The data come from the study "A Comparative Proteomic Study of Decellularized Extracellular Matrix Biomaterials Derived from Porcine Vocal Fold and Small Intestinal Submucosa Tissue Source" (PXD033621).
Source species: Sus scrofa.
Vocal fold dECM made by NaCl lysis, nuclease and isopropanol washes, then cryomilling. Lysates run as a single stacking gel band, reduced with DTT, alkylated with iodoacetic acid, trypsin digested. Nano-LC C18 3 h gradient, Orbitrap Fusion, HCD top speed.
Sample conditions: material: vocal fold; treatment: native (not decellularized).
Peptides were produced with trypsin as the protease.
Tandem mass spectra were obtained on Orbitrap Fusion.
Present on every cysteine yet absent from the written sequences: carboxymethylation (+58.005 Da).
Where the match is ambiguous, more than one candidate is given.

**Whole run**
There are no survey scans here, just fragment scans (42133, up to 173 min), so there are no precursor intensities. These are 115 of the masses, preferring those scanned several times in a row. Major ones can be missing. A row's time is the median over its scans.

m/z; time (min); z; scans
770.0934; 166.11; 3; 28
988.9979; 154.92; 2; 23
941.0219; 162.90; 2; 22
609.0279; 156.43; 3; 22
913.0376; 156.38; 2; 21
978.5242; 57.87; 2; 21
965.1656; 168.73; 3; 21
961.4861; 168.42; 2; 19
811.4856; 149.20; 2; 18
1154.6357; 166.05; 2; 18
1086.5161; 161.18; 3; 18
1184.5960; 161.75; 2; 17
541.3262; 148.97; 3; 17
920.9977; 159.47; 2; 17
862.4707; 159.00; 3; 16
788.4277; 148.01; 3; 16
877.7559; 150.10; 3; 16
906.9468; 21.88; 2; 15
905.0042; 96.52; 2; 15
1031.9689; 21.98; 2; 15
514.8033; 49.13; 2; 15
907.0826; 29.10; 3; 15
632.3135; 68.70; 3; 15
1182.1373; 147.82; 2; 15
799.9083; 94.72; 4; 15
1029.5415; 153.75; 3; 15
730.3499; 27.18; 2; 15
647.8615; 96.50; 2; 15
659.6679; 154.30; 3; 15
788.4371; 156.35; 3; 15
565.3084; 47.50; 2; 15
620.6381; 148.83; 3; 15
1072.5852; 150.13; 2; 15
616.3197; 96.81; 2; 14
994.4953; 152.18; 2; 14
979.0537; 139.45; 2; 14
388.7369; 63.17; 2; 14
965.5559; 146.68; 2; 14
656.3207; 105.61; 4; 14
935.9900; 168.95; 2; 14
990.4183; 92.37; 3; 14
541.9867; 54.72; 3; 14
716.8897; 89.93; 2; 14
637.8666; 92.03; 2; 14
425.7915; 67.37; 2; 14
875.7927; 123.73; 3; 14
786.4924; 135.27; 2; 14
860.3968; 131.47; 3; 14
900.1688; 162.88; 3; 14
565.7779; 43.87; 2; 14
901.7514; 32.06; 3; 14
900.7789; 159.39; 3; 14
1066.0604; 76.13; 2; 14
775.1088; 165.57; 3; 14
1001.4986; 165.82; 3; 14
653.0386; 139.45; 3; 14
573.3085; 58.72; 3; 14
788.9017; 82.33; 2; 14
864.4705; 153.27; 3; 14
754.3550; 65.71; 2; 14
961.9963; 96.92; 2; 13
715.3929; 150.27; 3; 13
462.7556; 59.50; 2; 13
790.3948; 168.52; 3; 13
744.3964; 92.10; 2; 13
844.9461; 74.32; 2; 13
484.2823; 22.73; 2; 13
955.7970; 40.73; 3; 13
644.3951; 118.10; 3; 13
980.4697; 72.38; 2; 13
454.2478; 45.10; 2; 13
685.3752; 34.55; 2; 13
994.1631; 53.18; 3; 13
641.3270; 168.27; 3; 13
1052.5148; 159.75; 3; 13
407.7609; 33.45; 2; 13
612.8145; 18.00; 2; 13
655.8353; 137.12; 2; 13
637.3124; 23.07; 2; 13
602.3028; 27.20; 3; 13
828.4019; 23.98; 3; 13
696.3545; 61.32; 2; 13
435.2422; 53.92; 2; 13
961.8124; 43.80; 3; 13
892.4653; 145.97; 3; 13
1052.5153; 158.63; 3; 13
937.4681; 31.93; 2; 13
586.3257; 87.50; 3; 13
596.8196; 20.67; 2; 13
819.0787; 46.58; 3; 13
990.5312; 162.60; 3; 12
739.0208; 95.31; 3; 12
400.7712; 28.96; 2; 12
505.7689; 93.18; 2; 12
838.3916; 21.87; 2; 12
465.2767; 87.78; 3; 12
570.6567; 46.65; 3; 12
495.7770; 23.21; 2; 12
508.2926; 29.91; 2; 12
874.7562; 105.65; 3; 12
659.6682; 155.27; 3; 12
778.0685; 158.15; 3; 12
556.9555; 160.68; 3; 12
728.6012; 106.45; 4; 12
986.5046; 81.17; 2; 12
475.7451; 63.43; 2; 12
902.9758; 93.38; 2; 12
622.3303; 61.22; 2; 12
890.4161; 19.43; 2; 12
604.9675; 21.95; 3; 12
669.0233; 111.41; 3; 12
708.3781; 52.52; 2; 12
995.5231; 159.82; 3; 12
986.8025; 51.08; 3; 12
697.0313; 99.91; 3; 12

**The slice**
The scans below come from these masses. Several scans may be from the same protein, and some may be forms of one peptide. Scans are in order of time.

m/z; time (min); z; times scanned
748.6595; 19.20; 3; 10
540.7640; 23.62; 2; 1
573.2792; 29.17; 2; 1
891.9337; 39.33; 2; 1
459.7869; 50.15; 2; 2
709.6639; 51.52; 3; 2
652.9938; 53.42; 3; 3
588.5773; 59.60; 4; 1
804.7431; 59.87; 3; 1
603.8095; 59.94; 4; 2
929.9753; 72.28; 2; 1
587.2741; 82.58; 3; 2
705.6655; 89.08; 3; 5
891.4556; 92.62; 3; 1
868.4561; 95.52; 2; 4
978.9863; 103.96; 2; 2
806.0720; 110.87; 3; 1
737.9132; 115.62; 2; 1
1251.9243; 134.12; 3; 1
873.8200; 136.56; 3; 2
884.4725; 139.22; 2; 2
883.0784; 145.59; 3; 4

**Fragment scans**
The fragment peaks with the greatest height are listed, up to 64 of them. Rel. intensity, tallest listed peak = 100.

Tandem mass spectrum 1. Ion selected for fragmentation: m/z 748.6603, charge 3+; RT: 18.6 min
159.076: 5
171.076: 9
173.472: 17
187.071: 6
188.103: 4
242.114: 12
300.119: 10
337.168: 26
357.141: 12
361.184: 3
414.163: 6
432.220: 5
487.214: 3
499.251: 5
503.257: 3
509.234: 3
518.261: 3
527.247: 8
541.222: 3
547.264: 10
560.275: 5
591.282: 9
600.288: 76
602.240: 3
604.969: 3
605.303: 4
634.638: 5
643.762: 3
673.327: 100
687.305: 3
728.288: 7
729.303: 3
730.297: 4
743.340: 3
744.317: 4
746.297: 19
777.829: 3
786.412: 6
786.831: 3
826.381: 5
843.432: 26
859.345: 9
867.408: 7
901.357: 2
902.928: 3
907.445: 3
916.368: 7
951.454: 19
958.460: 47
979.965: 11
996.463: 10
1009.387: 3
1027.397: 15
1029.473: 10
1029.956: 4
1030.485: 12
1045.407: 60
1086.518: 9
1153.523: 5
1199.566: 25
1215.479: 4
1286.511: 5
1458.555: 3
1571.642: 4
Possible peptides: unassigned

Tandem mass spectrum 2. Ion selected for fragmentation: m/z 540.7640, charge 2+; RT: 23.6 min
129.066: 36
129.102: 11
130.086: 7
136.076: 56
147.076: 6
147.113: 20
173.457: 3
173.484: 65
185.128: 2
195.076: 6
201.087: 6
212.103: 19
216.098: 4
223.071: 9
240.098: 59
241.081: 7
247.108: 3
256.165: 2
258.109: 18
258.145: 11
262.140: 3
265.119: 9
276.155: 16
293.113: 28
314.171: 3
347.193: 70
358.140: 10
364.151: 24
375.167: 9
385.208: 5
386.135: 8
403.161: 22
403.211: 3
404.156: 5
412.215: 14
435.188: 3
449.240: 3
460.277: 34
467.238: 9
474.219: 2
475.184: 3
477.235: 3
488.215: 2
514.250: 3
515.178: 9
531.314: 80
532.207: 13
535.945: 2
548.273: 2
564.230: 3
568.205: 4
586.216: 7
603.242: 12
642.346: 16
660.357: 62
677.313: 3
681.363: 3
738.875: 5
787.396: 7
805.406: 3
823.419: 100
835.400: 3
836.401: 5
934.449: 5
Possible peptides:
1) EQYEAIAEK	confident, 99%
Source protein: Keratin 15 (KRT15, A0A8D1RBU8) (or a close relative)
Peak labels:
129.066: 36 <unassigned>
129.102: 11 <y(1)-H2O>
130.086: 7 <y(1)-NH3>
136.076: 56 <immonium Y>
147.076: 6 <unassigned>
147.113: 20 <y(1)>
173.457: 3 <unassigned>
173.484: 65 <unassigned>
185.128: 2 <internal AI>
195.076: 6 <unassigned>
201.087: 6 <internal EA>
212.103: 19 <unassigned>
216.098: 4 <unassigned>
223.071: 9 <unassigned>
240.098: 59 <b(2)-H2O>
241.081: 7 <b(2)-NH3>
247.108: 3 <unassigned>
256.165: 2 <internal AIA>
258.109: 18 <b(2)>
258.145: 11 <y(2)-H2O>
262.140: 3 <unassigned>
265.119: 9 <internal YE-CO>
276.155: 16 <y(2)>
293.113: 28 <internal YE>
314.171: 3 <internal EAI>
347.193: 70 <y(3)>
358.140: 10 <unassigned>
364.151: 24 <internal YEA>
375.167: 9 <unassigned>
385.208: 5 <internal EAIA>
386.135: 8 <unassigned>
403.161: 22 <b(3)-H2O>
403.211: 3 <y(7)-H2O²⁺>
404.156: 5 <unassigned>
412.215: 14 <y(7)²⁺>
435.188: 3 <unassigned>
449.240: 3 <unassigned>
460.277: 34 <y(4)>
467.238: 9 <y(8)-H2O²⁺>
474.219: 2 <unassigned>
475.184: 3 <unassigned>
477.235: 3 <internal YEAI>
488.215: 2 <unassigned>
514.250: 3 <unassigned>
515.178: 9 <unassigned>
531.314: 80 <y(5)>
532.207: 13 <b(4)-H2O>
535.945: 2 <unassigned>
548.273: 2 <unassigned>
564.230: 3 <unassigned>
568.205: 4 <unassigned>
586.216: 7 <unassigned>
603.242: 12 <b(5)-H2O>
642.346: 16 <y(6)-H2O>
660.357: 62 <y(6)>
677.313: 3 <unassigned>
681.363: 3 <unassigned>
738.875: 5 <unassigned>
787.396: 7 <unassigned>
805.406: 3 <y(7)-H2O>
823.419: 100 <y(7)>
835.400: 3 <unassigned>
836.401: 5 <unassigned>
934.449: 5 <y(8)-NH3>

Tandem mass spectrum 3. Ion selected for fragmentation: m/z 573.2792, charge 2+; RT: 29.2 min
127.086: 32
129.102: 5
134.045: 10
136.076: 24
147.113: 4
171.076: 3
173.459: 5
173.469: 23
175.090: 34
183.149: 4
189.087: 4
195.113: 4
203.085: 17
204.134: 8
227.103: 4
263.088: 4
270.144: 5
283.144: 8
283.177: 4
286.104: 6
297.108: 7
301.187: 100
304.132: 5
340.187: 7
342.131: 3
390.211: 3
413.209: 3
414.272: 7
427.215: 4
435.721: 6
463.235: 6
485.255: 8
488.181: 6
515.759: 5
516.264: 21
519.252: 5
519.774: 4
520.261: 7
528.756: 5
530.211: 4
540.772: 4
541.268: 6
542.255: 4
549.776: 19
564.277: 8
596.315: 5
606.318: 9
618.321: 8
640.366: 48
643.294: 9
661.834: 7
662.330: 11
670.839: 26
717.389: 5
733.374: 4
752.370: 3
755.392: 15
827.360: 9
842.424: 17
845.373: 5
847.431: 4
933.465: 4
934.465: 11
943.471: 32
Possible peptides:
1) AMTSDPEIPGK	confident, 99%
Source protein: Lipocalin-1 (LCN1, P53715)
Peak labels:
127.086: 32 <unassigned>
129.102: 5 <y(1)-H2O>
134.045: 10 <unassigned>
136.076: 24 <unassigned>
147.113: 4 <y(1)>
171.076: 3 <internal TS-H2O>
173.459: 5 <unassigned>
173.469: 23 <unassigned>
175.090: 34 <a(2)>
183.149: 4 <unassigned>
189.087: 4 <internal TS>
195.113: 4 <unassigned>
203.085: 17 <b(2)>
204.134: 8 <y(2)>
227.103: 4 <internal PE>
263.088: 4 <unassigned>
270.144: 5 <unassigned>
283.144: 8 <unassigned>
283.177: 4 <y(3)-H2O>
286.104: 6 <unassigned>
297.108: 7 <unassigned>
301.187: 100 <y(3)>
304.132: 5 <b(3)>
340.187: 7 <internal PEI>
342.131: 3 <internal DPE>
390.211: 3 <unassigned>
413.209: 3 <unassigned>
414.272: 7 <y(4)>
427.215: 4 <unassigned>
435.721: 6 <unassigned>
463.235: 6 <y(9)-H2O²⁺>
485.255: 8 <unassigned>
488.181: 6 <b(5)-H2O>
515.759: 5 <unassigned>
516.264: 21 <unassigned>
519.252: 5 <unassigned>
519.774: 4 <unassigned>
520.261: 7 <unassigned>
528.756: 5 <y(10)-H2O²⁺>
530.211: 4 <unassigned>
540.772: 4 <unassigned>
541.268: 6 <unassigned>
542.255: 4 <unassigned>
549.776: 19 <unassigned>
564.277: 8 <precursor-H2O²⁺>
596.315: 5 <unassigned>
606.318: 9 <unassigned>
618.321: 8 <unassigned>
640.366: 48 <y(6)>
643.294: 9 <unassigned>
661.834: 7 <unassigned>
662.330: 11 <unassigned>
670.839: 26 <unassigned>
717.389: 5 <unassigned>
733.374: 4 <unassigned>
752.370: 3 <unassigned>
755.392: 15 <y(7)>
827.360: 9 <b(8)-H2O>
842.424: 17 <y(8)>
845.373: 5 <b(8)>
847.431: 4 <unassigned>
933.465: 4 <unassigned>
934.465: 11 <unassigned>
943.471: 32 <y(9)>

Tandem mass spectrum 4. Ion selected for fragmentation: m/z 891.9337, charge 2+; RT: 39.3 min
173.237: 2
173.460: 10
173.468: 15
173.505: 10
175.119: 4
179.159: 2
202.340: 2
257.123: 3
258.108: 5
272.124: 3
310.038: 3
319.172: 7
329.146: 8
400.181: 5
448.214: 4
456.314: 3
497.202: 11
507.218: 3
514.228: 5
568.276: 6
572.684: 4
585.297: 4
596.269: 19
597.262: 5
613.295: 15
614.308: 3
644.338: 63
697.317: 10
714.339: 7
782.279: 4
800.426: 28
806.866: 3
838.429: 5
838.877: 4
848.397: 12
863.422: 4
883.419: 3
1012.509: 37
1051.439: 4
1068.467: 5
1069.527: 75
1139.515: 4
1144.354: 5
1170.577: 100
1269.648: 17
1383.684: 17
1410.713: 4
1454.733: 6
Possible peptides:
1) GAEAANVTGPDGVPVEGSR	confident, 99%
Source protein: a variant or close relative of Y-box binding protein 1 (YBX1, A0A8D1VRH0)
Peak labels:
173.237: 2 <unassigned>
173.460: 10 <unassigned>
173.468: 15 <unassigned>
173.505: 10 <unassigned>
175.119: 4 <y(1)>
179.159: 2 <unassigned>
202.340: 2 <unassigned>
257.123: 3 <internal AAN>
258.108: 5 <b(3)>
272.124: 3 <internal AEA>
310.038: 3 <unassigned>
319.172: 7 <y(3)>
329.146: 8 <b(4)>
400.181: 5 <b(5)>
448.214: 4 <y(4)>
456.314: 3 <unassigned>
497.202: 11 <b(6)-NH3>
507.218: 3 <unassigned>
514.228: 5 <b(6)>
568.276: 6 <unassigned>
572.684: 4 <unassigned>
585.297: 4 <a(7)>
596.269: 19 <b(7)-NH3>
597.262: 5 <unassigned>
613.295: 15 <b(7)>
614.308: 3 <unassigned>
644.338: 63 <y(6)>
697.317: 10 <b(8)-NH3>
714.339: 7 <b(8)>
782.279: 4 <unassigned>
800.426: 28 <y(8)>
806.866: 3 <unassigned>
838.429: 5 <unassigned>
838.877: 4 <unassigned>
848.397: 12 <unassigned>
863.422: 4 <y(18)²⁺>
883.419: 3 <precursor-NH3²⁺>
1012.509: 37 <y(10)>
1051.439: 4 <unassigned>
1068.467: 5 <unassigned>
1069.527: 75 <y(11)>
1139.515: 4 <unassigned>
1144.354: 5 <unassigned>
1170.577: 100 <y(12)>
1269.648: 17 <y(13)>
1383.684: 17 <y(14)>
1410.713: 4 <unassigned>
1454.733: 6 <y(15)>

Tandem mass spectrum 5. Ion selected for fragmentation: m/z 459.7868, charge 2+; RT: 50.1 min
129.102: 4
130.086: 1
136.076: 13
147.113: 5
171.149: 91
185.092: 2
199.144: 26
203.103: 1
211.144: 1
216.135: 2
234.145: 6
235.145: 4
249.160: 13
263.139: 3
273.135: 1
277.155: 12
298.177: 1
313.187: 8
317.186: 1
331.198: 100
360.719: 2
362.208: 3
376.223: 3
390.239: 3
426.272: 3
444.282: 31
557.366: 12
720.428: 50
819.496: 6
Possible peptides:
1) VVYILPSK	confident, 99%
Source protein: Lipocalin-1 (LCN1, P53715)
Peak labels:
129.102: 4 <y(1)-H2O>
130.086: 1 <y(1)-NH3>
136.076: 13 <immonium Y>
147.113: 5 <y(1)>
171.149: 91 <a(2)>
185.092: 2 <internal PS>
199.144: 26 <b(2)>
203.103: 1 <unassigned>
211.144: 1 <internal LP>
216.135: 2 <y(2)-H2O>
234.145: 6 <y(2)>
235.145: 4 <internal VY-CO>
249.160: 13 <internal YI-CO>
263.139: 3 <internal VY>
273.135: 1 <unassigned>
277.155: 12 <internal YI>
298.177: 1 <internal LPS>
313.187: 8 <y(3)-H2O>
317.186: 1 <unassigned>
331.198: 100 <y(3)>
360.719: 2 <y(6)²⁺>
362.208: 3 <b(3)>
376.223: 3 <internal VYI>
390.239: 3 <internal YIL>
426.272: 3 <y(4)-H2O>
444.282: 31 <y(4)>
557.366: 12 <y(5)>
720.428: 50 <y(6)>
819.496: 6 <y(7)>

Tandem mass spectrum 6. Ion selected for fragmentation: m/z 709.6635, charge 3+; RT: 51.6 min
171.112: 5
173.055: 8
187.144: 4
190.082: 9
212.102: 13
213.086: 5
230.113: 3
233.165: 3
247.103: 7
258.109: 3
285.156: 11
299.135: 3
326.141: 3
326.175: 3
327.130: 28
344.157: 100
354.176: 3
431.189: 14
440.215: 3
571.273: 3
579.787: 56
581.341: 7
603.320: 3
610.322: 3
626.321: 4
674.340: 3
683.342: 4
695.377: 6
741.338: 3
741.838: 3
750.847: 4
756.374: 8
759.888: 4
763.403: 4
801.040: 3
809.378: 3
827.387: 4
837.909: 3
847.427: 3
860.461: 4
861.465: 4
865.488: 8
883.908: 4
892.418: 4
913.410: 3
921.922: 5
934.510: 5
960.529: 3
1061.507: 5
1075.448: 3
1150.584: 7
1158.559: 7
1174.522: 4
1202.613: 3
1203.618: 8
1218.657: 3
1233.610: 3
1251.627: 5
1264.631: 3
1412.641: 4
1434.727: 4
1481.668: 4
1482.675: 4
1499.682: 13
Possible peptides:
1) GLNPDIVRPQQSETCSPGGN	confident, 99%
Source protein: Lipocalin-1 (LCN1, P53715)
Peak labels:
171.112: 5 <b(2)>
173.055: 8 <y(2)-NH3>
187.144: 4 <unassigned>
190.082: 9 <y(2)>
212.102: 13 <internal NP>
213.086: 5 <internal PD>
230.113: 3 <unassigned>
233.165: 3 <unassigned>
247.103: 7 <y(3)>
258.109: 3 <unassigned>
285.156: 11 <b(3)>
299.135: 3 <internal SPGG>
326.141: 3 <unassigned>
326.175: 3 <unassigned>
327.130: 28 <y(4)-NH3>
344.157: 100 <y(4)>
354.176: 3 <internal PQQ>
431.189: 14 <y(5)>
440.215: 3 <internal LNPD>
571.273: 3 <unassigned>
579.787: 56 <unassigned>
581.341: 7 <internal PDIVR>
603.320: 3 <unassigned>
610.322: 3 <b(6)>
626.321: 4 <unassigned>
674.340: 3 <unassigned>
683.342: 4 <unassigned>
695.377: 6 <unassigned>
741.338: 3 <unassigned>
741.838: 3 <unassigned>
750.847: 4 <unassigned>
756.374: 8 <unassigned>
759.888: 4 <unassigned>
763.403: 4 <unassigned>
801.040: 3 <unassigned>
809.378: 3 <unassigned>
827.387: 4 <unassigned>
837.909: 3 <unassigned>
847.427: 3 <unassigned>
860.461: 4 <unassigned>
861.465: 4 <unassigned>
865.488: 8 <b(8)>
883.908: 4 <b(16)-NH3²⁺>
892.418: 4 <b(16)²⁺>
913.410: 3 <y(17)-NH3²⁺>
921.922: 5 <y(17)²⁺>
934.510: 5 <unassigned>
960.529: 3 <unassigned>
1061.507: 5 <unassigned>
1075.448: 3 <unassigned>
1150.584: 7 <unassigned>
1158.559: 7 <unassigned>
1174.522: 4 <unassigned>
1202.613: 3 <unassigned>
1203.618: 8 <unassigned>
1218.657: 3 <b(11)>
1233.610: 3 <unassigned>
1251.627: 5 <unassigned>
1264.631: 3 <unassigned>
1412.641: 4 <unassigned>
1434.727: 4 <b(13)>
1481.668: 4 <unassigned>
1482.675: 4 <unassigned>
1499.682: 13 <unassigned>

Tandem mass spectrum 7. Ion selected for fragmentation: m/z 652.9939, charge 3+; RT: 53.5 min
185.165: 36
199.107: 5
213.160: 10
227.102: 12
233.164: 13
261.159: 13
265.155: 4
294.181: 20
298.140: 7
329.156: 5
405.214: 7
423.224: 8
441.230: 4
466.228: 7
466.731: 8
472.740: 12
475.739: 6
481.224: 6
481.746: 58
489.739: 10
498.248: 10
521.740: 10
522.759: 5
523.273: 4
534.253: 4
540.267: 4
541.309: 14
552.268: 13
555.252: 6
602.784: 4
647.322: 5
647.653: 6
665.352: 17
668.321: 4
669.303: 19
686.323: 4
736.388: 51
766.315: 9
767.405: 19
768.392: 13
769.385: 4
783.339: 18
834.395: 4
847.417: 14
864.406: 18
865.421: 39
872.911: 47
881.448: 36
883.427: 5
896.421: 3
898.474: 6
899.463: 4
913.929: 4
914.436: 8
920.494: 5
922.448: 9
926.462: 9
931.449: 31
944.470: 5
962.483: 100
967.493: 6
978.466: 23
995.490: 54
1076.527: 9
Possible peptides:
1) LVGRDPENNPEALEEFK	confident, 99%
Source protein: Lipocalin-1 (LCN1, P53715)
Peak labels:
185.165: 36 <a(2)>
199.107: 5 <internal PE-CO>
213.160: 10 <b(2)>
227.102: 12 <internal PE>
233.164: 13 <unassigned>
261.159: 13 <unassigned>
265.155: 4 <unassigned>
294.181: 20 <y(2)>
298.140: 7 <internal PEA>
329.156: 5 <internal GRD>
405.214: 7 <y(3)-H2O>
423.224: 8 <y(3)>
441.230: 4 <b(8)²⁺>
466.228: 7 <unassigned>
466.731: 8 <unassigned>
472.740: 12 <y(8)-H2O²⁺>
475.739: 6 <unassigned>
481.224: 6 <unassigned>
481.746: 58 <y(8)²⁺>
489.739: 10 <b(9)-NH3²⁺>
498.248: 10 <b(9)²⁺>
521.740: 10 <unassigned>
522.759: 5 <unassigned>
523.273: 4 <unassigned>
534.253: 4 <y(4)-H2O>
540.267: 4 <internal PEALE>
541.309: 14 <b(5)>
552.268: 13 <y(4)>
555.252: 6 <unassigned>
602.784: 4 <b(11)-NH3²⁺>
647.322: 5 <precursor-NH3³⁺>
647.653: 6 <precursor-NH3³⁺ isotope>
665.352: 17 <y(5)>
668.321: 4 <unassigned>
669.303: 19 <unassigned>
686.323: 4 <unassigned>
736.388: 51 <y(6)>
766.315: 9 <unassigned>
767.405: 19 <b(7)>
768.392: 13 <unassigned>
769.385: 4 <unassigned>
783.339: 18 <unassigned>
834.395: 4 <unassigned>
847.417: 14 <y(7)-H2O>
864.406: 18 <unassigned>
865.421: 39 <unassigned>
872.911: 47 <y(15)²⁺>
881.448: 36 <b(8)>
883.427: 5 <unassigned>
896.421: 3 <unassigned>
898.474: 6 <unassigned>
899.463: 4 <unassigned>
913.929: 4 <y(16)-NH3²⁺>
914.436: 8 <y(16)-NH3²⁺ isotope>
920.494: 5 <unassigned>
922.448: 9 <y(16)²⁺>
926.462: 9 <unassigned>
931.449: 31 <unassigned>
944.470: 5 <y(8)-H2O>
962.483: 100 <y(8)>
967.493: 6 <a(9)>
978.466: 23 <b(9)-NH3>
995.490: 54 <b(9)>
1076.527: 9 <y(9)>

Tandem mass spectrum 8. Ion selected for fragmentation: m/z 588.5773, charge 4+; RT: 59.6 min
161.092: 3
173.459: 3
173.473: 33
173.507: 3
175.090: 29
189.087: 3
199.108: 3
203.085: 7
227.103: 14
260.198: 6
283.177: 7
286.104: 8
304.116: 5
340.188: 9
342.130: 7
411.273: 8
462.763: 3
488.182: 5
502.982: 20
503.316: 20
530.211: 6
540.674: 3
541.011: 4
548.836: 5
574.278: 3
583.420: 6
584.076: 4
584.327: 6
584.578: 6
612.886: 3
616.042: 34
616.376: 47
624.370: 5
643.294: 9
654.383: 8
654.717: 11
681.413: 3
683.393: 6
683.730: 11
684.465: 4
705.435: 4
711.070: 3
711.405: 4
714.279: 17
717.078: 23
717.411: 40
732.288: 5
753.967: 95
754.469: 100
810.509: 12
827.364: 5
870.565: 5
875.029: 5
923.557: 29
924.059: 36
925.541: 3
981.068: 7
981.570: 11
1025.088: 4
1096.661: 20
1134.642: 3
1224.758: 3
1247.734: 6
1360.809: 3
Possible peptides:
1) AMTSDPEIPGKKPESVTPLILK	confident, 99%
Source protein: Lipocalin-1 (LCN1, P53715)
Peak labels:
161.092: 3 <internal TS-CO>
173.459: 3 <unassigned>
173.473: 33 <unassigned>
173.507: 3 <unassigned>
175.090: 29 <a(2)>
189.087: 3 <internal TS>
199.108: 3 <internal TP>
203.085: 7 <b(2)>
227.103: 14 <internal PE>
260.198: 6 <y(2)>
283.177: 7 <internal PGK>
286.104: 8 <internal TSD-H2O>
304.116: 5 <internal TSD>
340.188: 9 <internal PEI>
342.130: 7 <internal DPE>
411.273: 8 <internal PGKK>
462.763: 3 <unassigned>
488.182: 5 <b(5)-H2O>
502.982: 20 <y(14)³⁺>
503.316: 20 <y(14)³⁺ isotope>
530.211: 6 <unassigned>
540.674: 3 <y(15)³⁺>
541.011: 4 <y(15)³⁺ isotope>
548.836: 5 <y(10)²⁺>
574.278: 3 <unassigned>
583.420: 6 <y(5)>
584.076: 4 <precursor-H2O⁴⁺>
584.327: 6 <precursor-NH3⁴⁺>
584.578: 6 <precursor-NH3⁴⁺ isotope>
612.886: 3 <y(11)²⁺>
616.042: 34 <y(17)³⁺>
616.376: 47 <y(17)³⁺ isotope>
624.370: 5 <unassigned>
643.294: 9 <unassigned>
654.383: 8 <y(18)³⁺>
654.717: 11 <y(18)³⁺ isotope>
681.413: 3 <unassigned>
683.393: 6 <y(19)³⁺>
683.730: 11 <y(19)³⁺ isotope>
684.465: 4 <y(6)>
705.435: 4 <y(13)²⁺>
711.070: 3 <unassigned>
711.405: 4 <unassigned>
714.279: 17 <b(7)-H2O>
717.078: 23 <y(20)³⁺>
717.411: 40 <y(20)³⁺ isotope>
732.288: 5 <b(7)>
753.967: 95 <y(14)²⁺>
754.469: 100 <y(14)²⁺ isotope>
810.509: 12 <y(15)²⁺>
827.364: 5 <b(8)-H2O>
870.565: 5 <y(8)>
875.029: 5 <y(16)²⁺>
923.557: 29 <y(17)²⁺>
924.059: 36 <y(17)²⁺ isotope>
925.541: 3 <unassigned>
981.068: 7 <y(18)²⁺>
981.570: 11 <y(18)²⁺ isotope>
1025.088: 4 <unassigned>
1096.661: 20 <y(10)>
1134.642: 3 <unassigned>
1224.758: 3 <y(11)>
1247.734: 6 <unassigned>
1360.809: 3 <unassigned>

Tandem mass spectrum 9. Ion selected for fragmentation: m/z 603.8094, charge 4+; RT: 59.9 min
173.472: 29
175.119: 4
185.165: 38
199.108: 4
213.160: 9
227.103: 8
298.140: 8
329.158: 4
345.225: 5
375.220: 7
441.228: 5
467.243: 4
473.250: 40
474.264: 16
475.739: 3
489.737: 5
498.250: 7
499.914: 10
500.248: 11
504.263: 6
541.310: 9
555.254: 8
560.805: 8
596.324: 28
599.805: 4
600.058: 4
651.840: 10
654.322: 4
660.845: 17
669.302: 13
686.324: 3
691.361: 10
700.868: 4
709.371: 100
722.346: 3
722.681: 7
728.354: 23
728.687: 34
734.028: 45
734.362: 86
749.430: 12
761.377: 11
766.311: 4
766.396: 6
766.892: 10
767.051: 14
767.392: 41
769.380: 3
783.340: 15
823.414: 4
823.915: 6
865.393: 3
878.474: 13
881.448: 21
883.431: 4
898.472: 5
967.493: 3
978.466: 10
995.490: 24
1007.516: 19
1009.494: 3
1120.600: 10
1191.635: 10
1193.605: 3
Against scan 7, this peptide measures about 455.25 Da heavier. Recurring here: that scan's b(2), b(5), b(8), b(8)²⁺, b(9) and b(9)²⁺. Shifted by that mass: scan 7's y(2) to 749.43 (y(6) here), y(3) to 878.47 (y(7) here), y(4) to 1007.52 (y(8) here), y(5) to 1120.60 (y(9) here), y(6) to 1191.64 (y(10) here).
Possible peptides:
1) LVGRDPENNPEALEEFKEVAR	confident, 99%
Source protein: Lipocalin-1 (LCN1, P53715)
Peak labels:
173.472: 29 <unassigned>
175.119: 4 <y(1)>
185.165: 38 <a(2)>
199.108: 4 <internal PE-CO>
213.160: 9 <b(2)>
227.103: 8 <internal PE>
298.140: 8 <internal PEA>
329.158: 4 <internal GRD>
345.225: 5 <y(3)>
375.220: 7 <y(6)²⁺>
441.228: 5 <b(8)²⁺>
467.243: 4 <unassigned>
473.250: 40 <y(12)³⁺>
474.264: 16 <y(4)>
475.739: 3 <unassigned>
489.737: 5 <b(9)-NH3²⁺>
498.250: 7 <b(9)²⁺>
499.914: 10 <unassigned>
500.248: 11 <unassigned>
504.263: 6 <y(8)²⁺>
541.310: 9 <b(5)>
555.254: 8 <unassigned>
560.805: 8 <y(9)²⁺>
596.324: 28 <y(10)²⁺>
599.805: 4 <unassigned>
600.058: 4 <unassigned>
651.840: 10 <y(11)-H2O²⁺>
654.322: 4 <unassigned>
660.845: 17 <y(11)²⁺>
669.302: 13 <unassigned>
686.324: 3 <unassigned>
691.361: 10 <unassigned>
700.868: 4 <unassigned>
709.371: 100 <y(12)²⁺>
722.346: 3 <unassigned>
722.681: 7 <unassigned>
728.354: 23 <unassigned>
728.687: 34 <unassigned>
734.028: 45 <y(19)³⁺>
734.362: 86 <y(19)³⁺ isotope>
749.430: 12 <y(6)>
761.377: 11 <unassigned>
766.311: 4 <unassigned>
766.396: 6 <y(13)²⁺>
766.892: 10 <y(13)²⁺ isotope>
767.051: 14 <y(20)³⁺>
767.392: 41 <unassigned>
769.380: 3 <unassigned>
783.340: 15 <unassigned>
823.414: 4 <y(14)²⁺>
823.915: 6 <y(14)²⁺ isotope>
865.393: 3 <unassigned>
878.474: 13 <y(7)>
881.448: 21 <b(8)>
883.431: 4 <unassigned>
898.472: 5 <unassigned>
967.493: 3 <a(9)>
978.466: 10 <b(9)-NH3>
995.490: 24 <b(9)>
1007.516: 19 <y(8)>
1009.494: 3 <unassigned>
1120.600: 10 <y(9)>
1191.635: 10 <y(10)>
1193.605: 3 <unassigned>

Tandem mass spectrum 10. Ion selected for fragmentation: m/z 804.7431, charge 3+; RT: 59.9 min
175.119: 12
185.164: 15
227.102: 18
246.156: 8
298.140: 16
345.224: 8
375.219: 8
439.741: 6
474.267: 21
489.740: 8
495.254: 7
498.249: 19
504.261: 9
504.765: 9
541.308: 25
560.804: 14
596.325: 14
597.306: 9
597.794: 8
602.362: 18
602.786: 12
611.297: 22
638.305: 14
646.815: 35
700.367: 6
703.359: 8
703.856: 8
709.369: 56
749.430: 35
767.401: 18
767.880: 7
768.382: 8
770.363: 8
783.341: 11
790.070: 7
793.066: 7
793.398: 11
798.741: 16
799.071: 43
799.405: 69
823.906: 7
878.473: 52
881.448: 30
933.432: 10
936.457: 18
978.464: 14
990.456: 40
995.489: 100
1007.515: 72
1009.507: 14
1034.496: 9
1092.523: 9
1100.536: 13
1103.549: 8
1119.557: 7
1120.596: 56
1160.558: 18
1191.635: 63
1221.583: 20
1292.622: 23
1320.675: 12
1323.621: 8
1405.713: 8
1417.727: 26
Same neutral mass as scan 9, in a different charge state and at about the same time. The peaks in common include that scan's y(7), y(8), y(8)²⁺, y(9), y(9)²⁺, y(10), y(10)²⁺ and y(12)²⁺.
Possible peptides:
1) LVGRDPENNPEALEEFKEVAR	confident, 99%
Source protein: Lipocalin-1 (LCN1, P53715)
Peak labels:
175.119: 12 <y(1)>
185.164: 15 <a(2)>
227.102: 18 <internal PE>
246.156: 8 <y(2)>
298.140: 16 <internal PEA>
345.224: 8 <y(3)>
375.219: 8 <y(6)²⁺>
439.741: 6 <y(7)²⁺>
474.267: 21 <y(4)>
489.740: 8 <b(9)-NH3²⁺>
495.254: 7 <y(8)-H2O²⁺>
498.249: 19 <b(9)²⁺>
504.261: 9 <y(8)²⁺>
504.765: 9 <y(8)²⁺ isotope>
541.308: 25 <b(5)>
560.804: 14 <y(9)²⁺>
596.325: 14 <y(10)²⁺>
597.306: 9 <unassigned>
597.794: 8 <unassigned>
602.362: 18 <y(5)>
602.786: 12 <b(11)-NH3²⁺>
611.297: 22 <b(11)²⁺>
638.305: 14 <b(12)-NH3²⁺>
646.815: 35 <b(12)²⁺>
700.367: 6 <y(12)-H2O²⁺>
703.359: 8 <b(13)²⁺>
703.856: 8 <b(13)²⁺ isotope>
709.369: 56 <y(12)²⁺>
749.430: 35 <y(6)>
767.401: 18 <b(7)>
767.880: 7 <b(14)²⁺>
768.382: 8 <b(14)²⁺ isotope>
770.363: 8 <unassigned>
783.341: 11 <unassigned>
790.070: 7 <unassigned>
793.066: 7 <unassigned>
793.398: 11 <unassigned>
798.741: 16 <precursor-H2O³⁺>
799.071: 43 <precursor-NH3³⁺>
799.405: 69 <precursor-NH3³⁺ isotope>
823.906: 7 <unassigned>
878.473: 52 <y(7)>
881.448: 30 <b(8)>
933.432: 10 <unassigned>
936.457: 18 <y(16)²⁺>
978.464: 14 <b(9)-NH3>
990.456: 40 <unassigned>
995.489: 100 <b(9)>
1007.515: 72 <y(8)>
1009.507: 14 <unassigned>
1034.496: 9 <b(18)²⁺>
1092.523: 9 <unassigned>
1100.536: 13 <y(19)²⁺>
1103.549: 8 <unassigned>
1119.557: 7 <b(20)²⁺>
1120.596: 56 <y(9)>
1160.558: 18 <unassigned>
1191.635: 63 <y(10)>
1221.583: 20 <b(11)>
1292.622: 23 <b(12)>
1320.675: 12 <y(11)>
1323.621: 8 <unassigned>
1405.713: 8 <b(13)>
1417.727: 26 <y(12)>

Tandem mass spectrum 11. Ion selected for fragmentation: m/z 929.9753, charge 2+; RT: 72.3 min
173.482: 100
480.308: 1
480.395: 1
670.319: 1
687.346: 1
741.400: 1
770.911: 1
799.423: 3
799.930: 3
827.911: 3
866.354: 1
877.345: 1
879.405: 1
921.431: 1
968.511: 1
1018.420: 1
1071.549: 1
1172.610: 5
Possible peptides:
1) NFGPTGIGFGGLTHQVEK	probable, 90%
Source protein: Cysteine and glycine rich protein 3 (CSRP3, F6Q6A7)
Peak labels:
173.482: 100 <unassigned>
480.308: 1 <unassigned>
480.395: 1 <unassigned>
670.319: 1 <b(7)-NH3>
687.346: 1 <b(7)>
741.400: 1 <y(6)>
770.911: 1 <y(15)²⁺>
799.423: 3 <y(16)²⁺>
799.930: 3 <y(16)²⁺ isotope>
827.911: 3 <unassigned>
866.354: 1 <unassigned>
877.345: 1 <unassigned>
879.405: 1 <unassigned>
921.431: 1 <unassigned>
968.511: 1 <y(9)>
1018.420: 1 <unassigned>
1071.549: 1 <unassigned>
1172.610: 5 <y(11)>

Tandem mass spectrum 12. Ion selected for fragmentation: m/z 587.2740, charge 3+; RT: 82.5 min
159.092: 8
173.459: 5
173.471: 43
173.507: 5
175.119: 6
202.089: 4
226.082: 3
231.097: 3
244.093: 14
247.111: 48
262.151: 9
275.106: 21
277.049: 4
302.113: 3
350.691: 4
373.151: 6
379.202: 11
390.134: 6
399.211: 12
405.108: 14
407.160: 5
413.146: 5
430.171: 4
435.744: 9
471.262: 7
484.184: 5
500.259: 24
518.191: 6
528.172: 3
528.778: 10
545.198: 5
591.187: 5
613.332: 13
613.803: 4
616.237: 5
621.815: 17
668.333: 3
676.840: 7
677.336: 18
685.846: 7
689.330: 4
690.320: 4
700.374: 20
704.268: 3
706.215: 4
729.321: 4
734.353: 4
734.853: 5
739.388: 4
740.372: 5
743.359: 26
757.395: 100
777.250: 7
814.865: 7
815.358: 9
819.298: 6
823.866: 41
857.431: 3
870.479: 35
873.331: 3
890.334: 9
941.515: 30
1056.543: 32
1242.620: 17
Possible peptides:
1) ICDQWDALGSLTHSR	confident, 99%
Source protein: Alpha-actinin-4 isoform 1 (A0A481CHK3)
Peak labels:
159.092: 8 <immonium W>
173.459: 5 <unassigned>
173.471: 43 <unassigned>
173.507: 5 <unassigned>
175.119: 6 <y(1)>
202.089: 4 <unassigned>
226.082: 3 <unassigned>
231.097: 3 <unassigned>
244.093: 14 <internal DQ>
247.111: 48 <a(2)>
262.151: 9 <y(2)>
275.106: 21 <b(2)>
277.049: 4 <internal CD>
302.113: 3 <internal WD>
350.691: 4 <y(6)²⁺>
373.151: 6 <internal WDA>
379.202: 11 <y(7)²⁺>
390.134: 6 <b(3)>
399.211: 12 <y(3)>
405.108: 14 <internal CDQ>
407.160: 5 <unassigned>
413.146: 5 <unassigned>
430.171: 4 <internal DQW>
435.744: 9 <y(8)²⁺>
471.262: 7 <y(9)²⁺>
484.184: 5 <unassigned>
500.259: 24 <y(4)>
518.191: 6 <b(4)>
528.172: 3 <unassigned>
528.778: 10 <y(10)²⁺>
545.198: 5 <internal DQWD>
591.187: 5 <internal CDQW>
613.332: 13 <unassigned>
613.803: 4 <unassigned>
616.237: 5 <unassigned>
621.815: 17 <y(11)²⁺>
668.333: 3 <unassigned>
676.840: 7 <y(12)-H2O²⁺>
677.336: 18 <y(12)-NH3²⁺>
685.846: 7 <y(12)²⁺>
689.330: 4 <unassigned>
690.320: 4 <unassigned>
700.374: 20 <y(6)>
704.268: 3 <b(5)>
706.215: 4 <unassigned>
729.321: 4 <unassigned>
734.353: 4 <y(13)-H2O²⁺>
734.853: 5 <y(13)-H2O²⁺ isotope>
739.388: 4 <y(7)-H2O>
740.372: 5 <y(7)-NH3>
743.359: 26 <y(13)²⁺>
757.395: 100 <y(7)>
777.250: 7 <unassigned>
814.865: 7 <y(14)-H2O²⁺>
815.358: 9 <y(14)-NH3²⁺>
819.298: 6 <b(6)>
823.866: 41 <y(14)²⁺>
857.431: 3 <unassigned>
870.479: 35 <y(8)>
873.331: 3 <unassigned>
890.334: 9 <b(7)>
941.515: 30 <y(9)>
1056.543: 32 <y(10)>
1242.620: 17 <y(11)>

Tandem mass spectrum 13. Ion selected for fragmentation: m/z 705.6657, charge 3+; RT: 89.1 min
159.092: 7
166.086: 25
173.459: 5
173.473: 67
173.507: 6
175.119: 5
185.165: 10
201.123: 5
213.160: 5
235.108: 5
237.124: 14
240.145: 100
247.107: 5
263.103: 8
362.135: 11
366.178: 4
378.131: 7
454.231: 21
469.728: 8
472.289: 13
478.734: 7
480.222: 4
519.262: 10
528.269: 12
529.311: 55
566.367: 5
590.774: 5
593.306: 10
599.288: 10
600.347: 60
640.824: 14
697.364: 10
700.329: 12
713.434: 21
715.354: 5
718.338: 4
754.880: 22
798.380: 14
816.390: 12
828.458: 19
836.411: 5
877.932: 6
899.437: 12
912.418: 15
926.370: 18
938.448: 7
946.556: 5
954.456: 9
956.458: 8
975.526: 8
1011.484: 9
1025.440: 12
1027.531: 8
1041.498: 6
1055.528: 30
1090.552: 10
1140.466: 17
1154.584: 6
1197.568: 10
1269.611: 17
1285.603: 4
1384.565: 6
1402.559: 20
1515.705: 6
Possible peptides:
1) EHVNLGCDVDFDIAGPSIR	confident, 99%
Source protein: Non-selective voltage-gated ion channel VDAC1 (VDAC1, Q9MZ16)
Peak labels:
159.092: 7 <unassigned>
166.086: 25 <unassigned>
173.459: 5 <unassigned>
173.473: 67 <unassigned>
173.507: 6 <unassigned>
175.119: 5 <y(1)>
185.165: 10 <unassigned>
201.123: 5 <unassigned>
213.160: 5 <unassigned>
235.108: 5 <unassigned>
237.124: 14 <unassigned>
240.145: 100 <unassigned>
247.107: 5 <unassigned>
263.103: 8 <unassigned>
362.135: 11 <unassigned>
366.178: 4 <b(3)>
378.131: 7 <internal DFD>
454.231: 21 <unassigned>
469.728: 8 <unassigned>
472.289: 13 <y(4)>
478.734: 7 <unassigned>
480.222: 4 <b(4)>
519.262: 10 <unassigned>
528.269: 12 <unassigned>
529.311: 55 <y(5)>
566.367: 5 <unassigned>
590.774: 5 <unassigned>
593.306: 10 <b(5)>
599.288: 10 <unassigned>
600.347: 60 <y(6)>
640.824: 14 <unassigned>
697.364: 10 <unassigned>
700.329: 12 <unassigned>
713.434: 21 <y(7)>
715.354: 5 <unassigned>
718.338: 4 <unassigned>
754.880: 22 <unassigned>
798.380: 14 <unassigned>
816.390: 12 <unassigned>
828.458: 19 <y(8)>
836.411: 5 <unassigned>
877.932: 6 <unassigned>
899.437: 12 <unassigned>
912.418: 15 <unassigned>
926.370: 18 <b(8)>
938.448: 7 <unassigned>
946.556: 5 <unassigned>
954.456: 9 <unassigned>
956.458: 8 <unassigned>
975.526: 8 <y(9)>
1011.484: 9 <unassigned>
1025.440: 12 <b(9)>
1027.531: 8 <unassigned>
1041.498: 6 <unassigned>
1055.528: 30 <unassigned>
1090.552: 10 <y(10)>
1140.466: 17 <b(10)>
1154.584: 6 <unassigned>
1197.568: 10 <unassigned>
1269.611: 17 <unassigned>
1285.603: 4 <unassigned>
1384.565: 6 <unassigned>
1402.559: 20 <b(12)>
1515.705: 6 <unassigned>

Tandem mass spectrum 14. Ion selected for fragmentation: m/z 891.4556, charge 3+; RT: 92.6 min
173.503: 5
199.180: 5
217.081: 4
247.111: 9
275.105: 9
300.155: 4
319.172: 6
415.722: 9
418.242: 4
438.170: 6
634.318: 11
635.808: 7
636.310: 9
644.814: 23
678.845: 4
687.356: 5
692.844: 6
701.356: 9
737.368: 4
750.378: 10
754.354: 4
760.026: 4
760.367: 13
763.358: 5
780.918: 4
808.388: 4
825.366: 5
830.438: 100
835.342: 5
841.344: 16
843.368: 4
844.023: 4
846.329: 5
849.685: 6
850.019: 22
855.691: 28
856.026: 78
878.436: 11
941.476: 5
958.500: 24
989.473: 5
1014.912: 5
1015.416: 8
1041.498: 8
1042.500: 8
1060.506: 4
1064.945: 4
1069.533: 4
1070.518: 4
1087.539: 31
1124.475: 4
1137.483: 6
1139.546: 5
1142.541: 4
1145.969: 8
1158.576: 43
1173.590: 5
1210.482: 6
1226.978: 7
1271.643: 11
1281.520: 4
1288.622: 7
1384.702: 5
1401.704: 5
Possible peptides:
1) QKEVNENFAIDLIAEQPVSEVGSR	confident, 99%
Source protein: NADH dehydrogenase [ubiquinone] iron-sulfur protein 6, mitochondrial (NDUFS6, A0A4X1THU2)
Peak labels:
173.503: 5 <unassigned>
199.180: 5 <unassigned>
217.081: 4 <internal SE>
247.111: 9 <unassigned>
275.105: 9 <unassigned>
300.155: 4 <internal AID>
319.172: 6 <y(3)>
415.722: 9 <y(8)²⁺>
418.242: 4 <y(4)>
438.170: 6 <unassigned>
634.318: 11 <y(6)>
635.808: 7 <b(11)-H2O²⁺>
636.310: 9 <b(11)-H2O²⁺ isotope>
644.814: 23 <b(11)²⁺>
678.845: 4 <unassigned>
687.356: 5 <unassigned>
692.844: 6 <b(12)-NH3²⁺>
701.356: 9 <b(12)²⁺>
737.368: 4 <unassigned>
750.378: 10 <unassigned>
754.354: 4 <unassigned>
760.026: 4 <unassigned>
760.367: 13 <unassigned>
763.358: 5 <unassigned>
780.918: 4 <unassigned>
808.388: 4 <unassigned>
825.366: 5 <b(7)-NH3>
830.438: 100 <y(8)>
835.342: 5 <unassigned>
841.344: 16 <unassigned>
843.368: 4 <unassigned>
844.023: 4 <unassigned>
846.329: 5 <unassigned>
849.685: 6 <unassigned>
850.019: 22 <unassigned>
855.691: 28 <unassigned>
856.026: 78 <unassigned>
878.436: 11 <unassigned>
941.476: 5 <y(9)-NH3>
958.500: 24 <y(9)>
989.473: 5 <b(8)>
1014.912: 5 <unassigned>
1015.416: 8 <unassigned>
1041.498: 8 <unassigned>
1042.500: 8 <b(9)-H2O>
1060.506: 4 <b(9)>
1064.945: 4 <unassigned>
1069.533: 4 <y(10)-H2O>
1070.518: 4 <y(10)-NH3>
1087.539: 31 <y(10)>
1124.475: 4 <unassigned>
1137.483: 6 <unassigned>
1139.546: 5 <unassigned>
1142.541: 4 <unassigned>
1145.969: 8 <unassigned>
1158.576: 43 <y(11)>
1173.590: 5 <b(10)>
1210.482: 6 <unassigned>
1226.978: 7 <unassigned>
1271.643: 11 <unassigned>
1281.520: 4 <unassigned>
1288.622: 7 <b(11)>
1384.702: 5 <unassigned>
1401.704: 5 <b(12)>

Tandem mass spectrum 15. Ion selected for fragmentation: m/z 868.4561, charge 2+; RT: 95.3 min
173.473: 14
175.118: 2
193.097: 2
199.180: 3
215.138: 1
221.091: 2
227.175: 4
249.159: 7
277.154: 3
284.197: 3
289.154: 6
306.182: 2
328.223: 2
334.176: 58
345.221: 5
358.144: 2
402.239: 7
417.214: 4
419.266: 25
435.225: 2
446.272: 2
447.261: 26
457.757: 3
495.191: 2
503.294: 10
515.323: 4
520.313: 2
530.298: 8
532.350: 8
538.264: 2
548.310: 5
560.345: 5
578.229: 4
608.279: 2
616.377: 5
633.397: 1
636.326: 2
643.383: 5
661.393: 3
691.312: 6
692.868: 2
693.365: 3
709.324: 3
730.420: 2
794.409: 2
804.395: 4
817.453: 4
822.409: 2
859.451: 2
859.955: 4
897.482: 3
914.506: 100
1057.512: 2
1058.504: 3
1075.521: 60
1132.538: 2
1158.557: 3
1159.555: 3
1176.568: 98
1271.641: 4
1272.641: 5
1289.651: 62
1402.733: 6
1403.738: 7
Possible peptides:
1) LGYILTCPSNLGTGLR	confident, 99%
Source protein: Creatine kinase S-type, mitochondrial (CKMT2, A0A8D0TDG9) (or a close relative)
Peak labels:
173.473: 14 <unassigned>
175.118: 2 <y(1)>
193.097: 2 <internal GY-CO>
199.180: 3 <internal IL-CO>
215.138: 1 <internal LT>
221.091: 2 <internal GY>
227.175: 4 <internal IL>
249.159: 7 <internal YI-CO>
277.154: 3 <internal YI>
284.197: 3 <unassigned>
289.154: 6 <unassigned>
306.182: 2 <a(3)>
328.223: 2 <internal ILT>
334.176: 58 <b(3)>
345.221: 5 <y(3)>
358.144: 2 <unassigned>
402.239: 7 <unassigned>
417.214: 4 <unassigned>
419.266: 25 <a(4)>
435.225: 2 <unassigned>
446.272: 2 <y(4)>
447.261: 26 <b(4)>
457.757: 3 <y(9)²⁺>
495.191: 2 <unassigned>
503.294: 10 <y(5)>
515.323: 4 <unassigned>
520.313: 2 <unassigned>
530.298: 8 <unassigned>
532.350: 8 <a(5)>
538.264: 2 <y(10)²⁺>
548.310: 5 <unassigned>
560.345: 5 <b(5)>
578.229: 4 <unassigned>
608.279: 2 <unassigned>
616.377: 5 <y(6)>
633.397: 1 <a(6)>
636.326: 2 <y(12)-H2O²⁺>
643.383: 5 <b(6)-H2O>
661.393: 3 <b(6)>
691.312: 6 <unassigned>
692.868: 2 <y(13)-H2O²⁺>
693.365: 3 <y(13)-NH3²⁺>
709.324: 3 <unassigned>
730.420: 2 <y(7)>
794.409: 2 <a(7)>
804.395: 4 <b(7)-H2O>
817.453: 4 <y(8)>
822.409: 2 <b(7)>
859.451: 2 <precursor-H2O²⁺>
859.955: 4 <precursor-H2O²⁺ isotope>
897.482: 3 <y(9)-NH3>
914.506: 100 <y(9)>
1057.512: 2 <y(10)-H2O>
1058.504: 3 <unassigned>
1075.521: 60 <y(10)>
1132.538: 2 <unassigned>
1158.557: 3 <y(11)-H2O>
1159.555: 3 <y(11)-H2O isotope>
1176.568: 98 <y(11)>
1271.641: 4 <y(12)-H2O>
1272.641: 5 <b(12)-H2O>
1289.651: 62 <y(12)>
1402.733: 6 <y(13)>
1403.738: 7 <y(13) isotope>

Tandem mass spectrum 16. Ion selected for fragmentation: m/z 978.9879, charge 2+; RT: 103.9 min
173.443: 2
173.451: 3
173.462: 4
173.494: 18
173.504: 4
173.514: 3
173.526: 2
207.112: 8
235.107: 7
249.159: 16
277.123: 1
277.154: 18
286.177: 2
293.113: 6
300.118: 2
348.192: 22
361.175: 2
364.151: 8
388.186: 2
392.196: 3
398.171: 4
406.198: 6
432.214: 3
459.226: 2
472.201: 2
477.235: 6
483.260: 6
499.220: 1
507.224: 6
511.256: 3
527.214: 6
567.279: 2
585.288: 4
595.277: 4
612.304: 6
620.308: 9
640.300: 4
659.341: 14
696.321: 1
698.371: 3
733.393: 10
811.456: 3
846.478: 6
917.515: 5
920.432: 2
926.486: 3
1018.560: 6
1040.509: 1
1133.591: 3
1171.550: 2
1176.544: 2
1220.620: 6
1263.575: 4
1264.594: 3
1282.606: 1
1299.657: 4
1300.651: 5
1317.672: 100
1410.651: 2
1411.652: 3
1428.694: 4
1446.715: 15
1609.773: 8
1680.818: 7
Possible peptides:
1) LYAYEPSDTALLLDNMK	confident, 99%
Source protein: Anterior gradient 2, protein disulphide isomerase family member (AGR2, A0A8W4FA10)
Peak labels:
173.443: 2 <unassigned>
173.451: 3 <unassigned>
173.462: 4 <unassigned>
173.494: 18 <unassigned>
173.504: 4 <unassigned>
173.514: 3 <unassigned>
173.526: 2 <unassigned>
207.112: 8 <internal YA-CO>
235.107: 7 <internal YA>
249.159: 16 <a(2)>
277.123: 1 <unassigned>
277.154: 18 <b(2)>
286.177: 2 <internal TAL>
293.113: 6 <internal YE>
300.118: 2 <internal PSD>
348.192: 22 <b(3)>
361.175: 2 <unassigned>
364.151: 8 <internal AYE>
388.186: 2 <unassigned>
392.196: 3 <y(3)>
398.171: 4 <internal YAY>
406.198: 6 <unassigned>
432.214: 3 <unassigned>
459.226: 2 <unassigned>
472.201: 2 <internal PSDTA>
477.235: 6 <unassigned>
483.260: 6 <a(4)>
499.220: 1 <unassigned>
507.224: 6 <y(4)>
511.256: 3 <b(4)>
527.214: 6 <internal YAYE>
567.279: 2 <unassigned>
585.288: 4 <internal PSDTAL>
595.277: 4 <unassigned>
612.304: 6 <a(5)>
620.308: 9 <y(5)>
640.300: 4 <b(5)>
659.341: 14 <y(12)²⁺>
696.321: 1 <unassigned>
698.371: 3 <unassigned>
733.393: 10 <y(6)>
811.456: 3 <unassigned>
846.478: 6 <y(7)>
917.515: 5 <y(8)>
920.432: 2 <unassigned>
926.486: 3 <unassigned>
1018.560: 6 <y(9)>
1040.509: 1 <unassigned>
1133.591: 3 <y(10)>
1171.550: 2 <unassigned>
1176.544: 2 <unassigned>
1220.620: 6 <y(11)>
1263.575: 4 <unassigned>
1264.594: 3 <unassigned>
1282.606: 1 <unassigned>
1299.657: 4 <y(12)-H2O>
1300.651: 5 <y(12)-NH3>
1317.672: 100 <y(12)>
1410.651: 2 <unassigned>
1411.652: 3 <unassigned>
1428.694: 4 <y(13)-H2O>
1446.715: 15 <y(13)>
1609.773: 8 <y(14)>
1680.818: 7 <y(15)>

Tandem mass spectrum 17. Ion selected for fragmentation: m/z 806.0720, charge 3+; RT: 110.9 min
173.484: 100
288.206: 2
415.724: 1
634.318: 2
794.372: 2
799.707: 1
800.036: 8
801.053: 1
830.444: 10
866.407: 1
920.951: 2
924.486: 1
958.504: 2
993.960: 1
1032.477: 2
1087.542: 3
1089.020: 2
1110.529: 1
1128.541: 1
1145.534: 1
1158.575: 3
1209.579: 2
Relative to scan 14, the neutral mass is about 256.15 Da lighter. The peaks in common include that scan's y(6), y(8), y(8)²⁺, y(9), y(10) and y(11). Moved by the same mass: that scan's b(11) to 1032.48 (b(9) here), b(12) to 1145.53 (b(10) here).
Possible peptides:
1) EVNENFAIDLIAEQPVSEVGSR	probable, 90%
Source protein: NADH dehydrogenase [ubiquinone] iron-sulfur protein 6, mitochondrial (NDUFS6, A0A4X1THU2)
Peak labels:
173.484: 100 <unassigned>
288.206: 2 <unassigned>
415.724: 1 <y(8)²⁺>
634.318: 2 <y(6)>
794.372: 2 <unassigned>
799.707: 1 <unassigned>
800.036: 8 <unassigned>
801.053: 1 <unassigned>
830.444: 10 <y(8)>
866.407: 1 <unassigned>
920.951: 2 <unassigned>
924.486: 1 <unassigned>
958.504: 2 <y(9)>
993.960: 1 <unassigned>
1032.477: 2 <b(9)>
1087.542: 3 <y(10)>
1089.020: 2 <unassigned>
1110.529: 1 <unassigned>
1128.541: 1 <b(10)-NH3>
1145.534: 1 <b(10)>
1158.575: 3 <y(11)>
1209.579: 2 <unassigned>

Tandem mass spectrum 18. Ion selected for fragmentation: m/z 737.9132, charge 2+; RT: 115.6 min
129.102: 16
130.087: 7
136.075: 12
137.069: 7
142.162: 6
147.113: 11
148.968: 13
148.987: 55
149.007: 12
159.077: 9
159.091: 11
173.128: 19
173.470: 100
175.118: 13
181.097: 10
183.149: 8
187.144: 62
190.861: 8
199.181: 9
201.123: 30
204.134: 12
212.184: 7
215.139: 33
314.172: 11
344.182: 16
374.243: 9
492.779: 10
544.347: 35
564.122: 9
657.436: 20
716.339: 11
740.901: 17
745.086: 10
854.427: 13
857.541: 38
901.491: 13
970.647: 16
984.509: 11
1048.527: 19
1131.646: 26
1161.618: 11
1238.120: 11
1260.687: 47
Possible peptides:
1) TIECISLIGLAVGK	confident, 99%
Source protein: Importin 5 (IPO5, A0A5G2RIC0)
Peak labels:
129.102: 16 <y(1)-H2O>
130.087: 7 <y(1)-NH3>
136.075: 12 <unassigned>
137.069: 7 <unassigned>
142.162: 6 <unassigned>
147.113: 11 <y(1)>
148.968: 13 <unassigned>
148.987: 55 <unassigned>
149.007: 12 <unassigned>
159.077: 9 <unassigned>
159.091: 11 <unassigned>
173.128: 19 <internal IS-CO>
173.470: 100 <unassigned>
175.118: 13 <unassigned>
181.097: 10 <unassigned>
183.149: 8 <unassigned>
187.144: 62 <a(2)>
190.861: 8 <unassigned>
199.181: 9 <unassigned>
201.123: 30 <internal IS>
204.134: 12 <y(2)>
212.184: 7 <unassigned>
215.139: 33 <b(2)>
314.172: 11 <unassigned>
344.182: 16 <b(3)>
374.243: 9 <y(4)>
492.779: 10 <unassigned>
544.347: 35 <y(6)>
564.122: 9 <unassigned>
657.436: 20 <y(7)>
716.339: 11 <unassigned>
740.901: 17 <unassigned>
745.086: 10 <unassigned>
854.427: 13 <unassigned>
857.541: 38 <y(9)>
901.491: 13 <unassigned>
970.647: 16 <unassigned>
984.509: 11 <unassigned>
1048.527: 19 <unassigned>
1131.646: 26 <y(11)>
1161.618: 11 <unassigned>
1238.120: 11 <unassigned>
1260.687: 47 <y(12)>

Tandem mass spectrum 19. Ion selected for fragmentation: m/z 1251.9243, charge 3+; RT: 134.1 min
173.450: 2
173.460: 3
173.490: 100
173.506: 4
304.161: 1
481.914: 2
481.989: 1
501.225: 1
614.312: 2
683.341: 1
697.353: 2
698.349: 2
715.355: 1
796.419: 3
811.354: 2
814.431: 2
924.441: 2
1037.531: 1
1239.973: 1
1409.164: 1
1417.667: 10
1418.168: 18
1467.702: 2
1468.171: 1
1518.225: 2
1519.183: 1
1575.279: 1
Possible peptides: none found

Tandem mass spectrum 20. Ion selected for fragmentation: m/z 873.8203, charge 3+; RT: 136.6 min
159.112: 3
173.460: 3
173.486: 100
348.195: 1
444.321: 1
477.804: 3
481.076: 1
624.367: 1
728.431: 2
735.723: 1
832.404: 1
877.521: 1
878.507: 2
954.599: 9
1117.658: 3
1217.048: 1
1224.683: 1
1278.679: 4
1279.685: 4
Possible peptides:
1) IAYPLGLATIGATVCYPVQSVIIAK	probable, 90%
Source protein: MICOS complex subunit (A0A8D0MIB2)
Peak labels:
159.112: 3 <unassigned>
173.460: 3 <unassigned>
173.486: 100 <unassigned>
348.195: 1 <b(3)>
444.321: 1 <y(4)>
477.804: 3 <y(9)²⁺>
481.076: 1 <unassigned>
624.367: 1 <unassigned>
728.431: 2 <b(7)>
735.723: 1 <unassigned>
832.404: 1 <unassigned>
877.521: 1 <unassigned>
878.507: 2 <unassigned>
954.599: 9 <y(9)>
1117.658: 3 <y(10)>
1217.048: 1 <unassigned>
1224.683: 1 <b(13)-H2O>
1278.679: 4 <y(11)>
1279.685: 4 <y(11) isotope>

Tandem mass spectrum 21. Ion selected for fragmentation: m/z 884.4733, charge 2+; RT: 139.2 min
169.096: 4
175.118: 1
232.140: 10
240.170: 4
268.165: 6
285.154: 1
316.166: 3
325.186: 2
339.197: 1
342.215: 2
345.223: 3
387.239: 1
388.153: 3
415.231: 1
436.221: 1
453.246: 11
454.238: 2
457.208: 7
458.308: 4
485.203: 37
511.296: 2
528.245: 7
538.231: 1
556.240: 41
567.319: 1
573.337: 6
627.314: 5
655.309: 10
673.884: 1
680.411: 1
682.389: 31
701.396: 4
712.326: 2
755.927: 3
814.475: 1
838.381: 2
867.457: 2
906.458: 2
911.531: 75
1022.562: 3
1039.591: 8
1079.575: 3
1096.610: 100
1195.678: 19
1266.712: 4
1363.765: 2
Possible peptides:
1) QEFPAVGQPLQDLLGR	confident, 99%
Source protein: Lipocalin-1 (LCN1, P53715)
Peak labels:
169.096: 4 <internal PA>
175.118: 1 <y(1)>
232.140: 10 <y(2)>
240.170: 4 <unassigned>
268.165: 6 <internal PAV>
285.154: 1 <internal VGQ>
316.166: 3 <internal FPA>
325.186: 2 <internal PAVG>
339.197: 1 <unassigned>
342.215: 2 <unassigned>
345.223: 3 <y(3)>
387.239: 1 <unassigned>
388.153: 3 <b(3)-NH3>
415.231: 1 <internal FPAV>
436.221: 1 <unassigned>
453.246: 11 <internal PAVGQ>
454.238: 2 <unassigned>
457.208: 7 <unassigned>
458.308: 4 <y(4)>
485.203: 37 <b(4)-NH3>
511.296: 2 <y(9)-H2O²⁺>
528.245: 7 <unassigned>
538.231: 1 <unassigned>
556.240: 41 <b(5)-NH3>
567.319: 1 <unassigned>
573.337: 6 <y(5)>
627.314: 5 <unassigned>
655.309: 10 <b(6)-NH3>
673.884: 1 <y(13)-NH3²⁺>
680.411: 1 <unassigned>
682.389: 31 <y(13)²⁺>
701.396: 4 <y(6)>
712.326: 2 <b(7)-NH3>
755.927: 3 <y(14)²⁺>
814.475: 1 <y(7)>
838.381: 2 <unassigned>
867.457: 2 <unassigned>
906.458: 2 <unassigned>
911.531: 75 <y(8)>
1022.562: 3 <y(9)-NH3>
1039.591: 8 <y(9)>
1079.575: 3 <y(10)-NH3>
1096.610: 100 <y(10)>
1195.678: 19 <y(11)>
1266.712: 4 <y(12)>
1363.765: 2 <y(13)>

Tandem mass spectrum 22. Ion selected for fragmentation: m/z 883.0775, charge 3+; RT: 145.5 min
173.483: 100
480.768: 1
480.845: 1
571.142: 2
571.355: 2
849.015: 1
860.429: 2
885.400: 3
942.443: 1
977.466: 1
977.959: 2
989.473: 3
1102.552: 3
Possible peptides:
1) QWPGDAVEMEMATVLEQCPSIVR	possible, 60%
2) another sequence or form	possible, 40%
Source protein: Tropomodulin 4 (TMOD4, A0A286ZL64), if the peptide is right
Peak labels:
173.483: 100 <unassigned>
480.768: 1 <unassigned>
480.845: 1 <unassigned>
571.142: 2 <unassigned>
571.355: 2 <y(5)>
849.015: 1 <unassigned>
860.429: 2 <y(7)>
885.400: 3 <unassigned>
942.443: 1 <unassigned>
977.466: 1 <unassigned>
977.959: 2 <unassigned>
989.473: 3 <y(8)>
1102.552: 3 <y(9)>

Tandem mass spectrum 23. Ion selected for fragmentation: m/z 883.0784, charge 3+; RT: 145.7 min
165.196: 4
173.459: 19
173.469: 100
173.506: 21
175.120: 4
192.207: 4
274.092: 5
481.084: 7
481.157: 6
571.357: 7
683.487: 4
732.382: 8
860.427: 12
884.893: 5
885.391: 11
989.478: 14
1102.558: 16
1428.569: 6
Possible peptides:
1) QWPGDAVEMEMATVLEQCPSIVR	probable, 90%
Source protein: Tropomodulin 4 (TMOD4, A0A286ZL64)
Peak labels:
165.196: 4 <unassigned>
173.459: 19 <unassigned>
173.469: 100 <unassigned>
173.506: 21 <unassigned>
175.120: 4 <y(1)>
192.207: 4 <unassigned>
274.092: 5 <unassigned>
481.084: 7 <unassigned>
481.157: 6 <unassigned>
571.357: 7 <y(5)>
683.487: 4 <unassigned>
732.382: 8 <y(6)>
860.427: 12 <y(7)>
884.893: 5 <unassigned>
885.391: 11 <unassigned>
989.478: 14 <y(8)>
1102.558: 16 <y(9)>
1428.569: 6 <unassigned>

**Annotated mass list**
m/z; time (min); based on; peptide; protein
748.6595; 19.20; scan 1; unlabelled; -
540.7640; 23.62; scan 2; EQYEAIAEK; KRT15 (or a close relative)
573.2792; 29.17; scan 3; AMTSDPEIPGK; LCN1
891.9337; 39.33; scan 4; GAEAANVTGPDGVPVEGSR; a variant or close relative of YBX1
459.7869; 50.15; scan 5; VVYILPSK; LCN1
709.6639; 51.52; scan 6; GLNPDIVRPQQSETCSPGGN; LCN1
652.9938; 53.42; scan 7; LVGRDPENNPEALEEFK; LCN1
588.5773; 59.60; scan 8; AMTSDPEIPGKKPESVTPLILK; LCN1
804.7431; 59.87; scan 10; LVGRDPENNPEALEEFKEVAR; LCN1
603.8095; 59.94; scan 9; LVGRDPENNPEALEEFKEVAR; LCN1
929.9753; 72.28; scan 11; NFGPTGIGFGGLTHQVEK; CSRP3
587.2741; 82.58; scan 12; ICDQWDALGSLTHSR; Alpha-actinin-4 isoform 1 (A0A481CHK3)
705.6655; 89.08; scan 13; EHVNLGCDVDFDIAGPSIR; VDAC1
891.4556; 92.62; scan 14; QKEVNENFAIDLIAEQPVSEVGSR; NDUFS6
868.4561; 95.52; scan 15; LGYILTCPSNLGTGLR; CKMT2 (or a close relative)
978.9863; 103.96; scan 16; LYAYEPSDTALLLDNMK; AGR2
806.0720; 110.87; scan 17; EVNENFAIDLIAEQPVSEVGSR; NDUFS6
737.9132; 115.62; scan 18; TIECISLIGLAVGK; IPO5
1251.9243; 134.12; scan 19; unlabelled; -
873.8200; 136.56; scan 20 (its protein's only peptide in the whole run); IAYPLGLATIGATVCYPVQSVIIAK; MICOS complex subunit (A0A8D0MIB2) (rests on one peptide)
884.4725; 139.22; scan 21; QEFPAVGQPLQDLLGR; LCN1
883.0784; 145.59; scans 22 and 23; QWPGDAVEMEMATVLEQCPSIVR; TMOD4

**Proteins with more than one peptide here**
- Scans 3, 5, 6, 7, 8, 9, 10 and 21: 7 peptides of Lipocalin-1 (LCN1, P53715). These scans cover residues 20-35, 40-61, 104-111, 134-154 and 157-176 of its 176 residues.
- Scans 14 and 17: 2 peptides of NADH dehydrogenase [ubiquinone] iron-sulfur protein 6, mitochondrial (NDUFS6, A0A4X1THU2). These scans cover residues 59-82 of its 123 residues.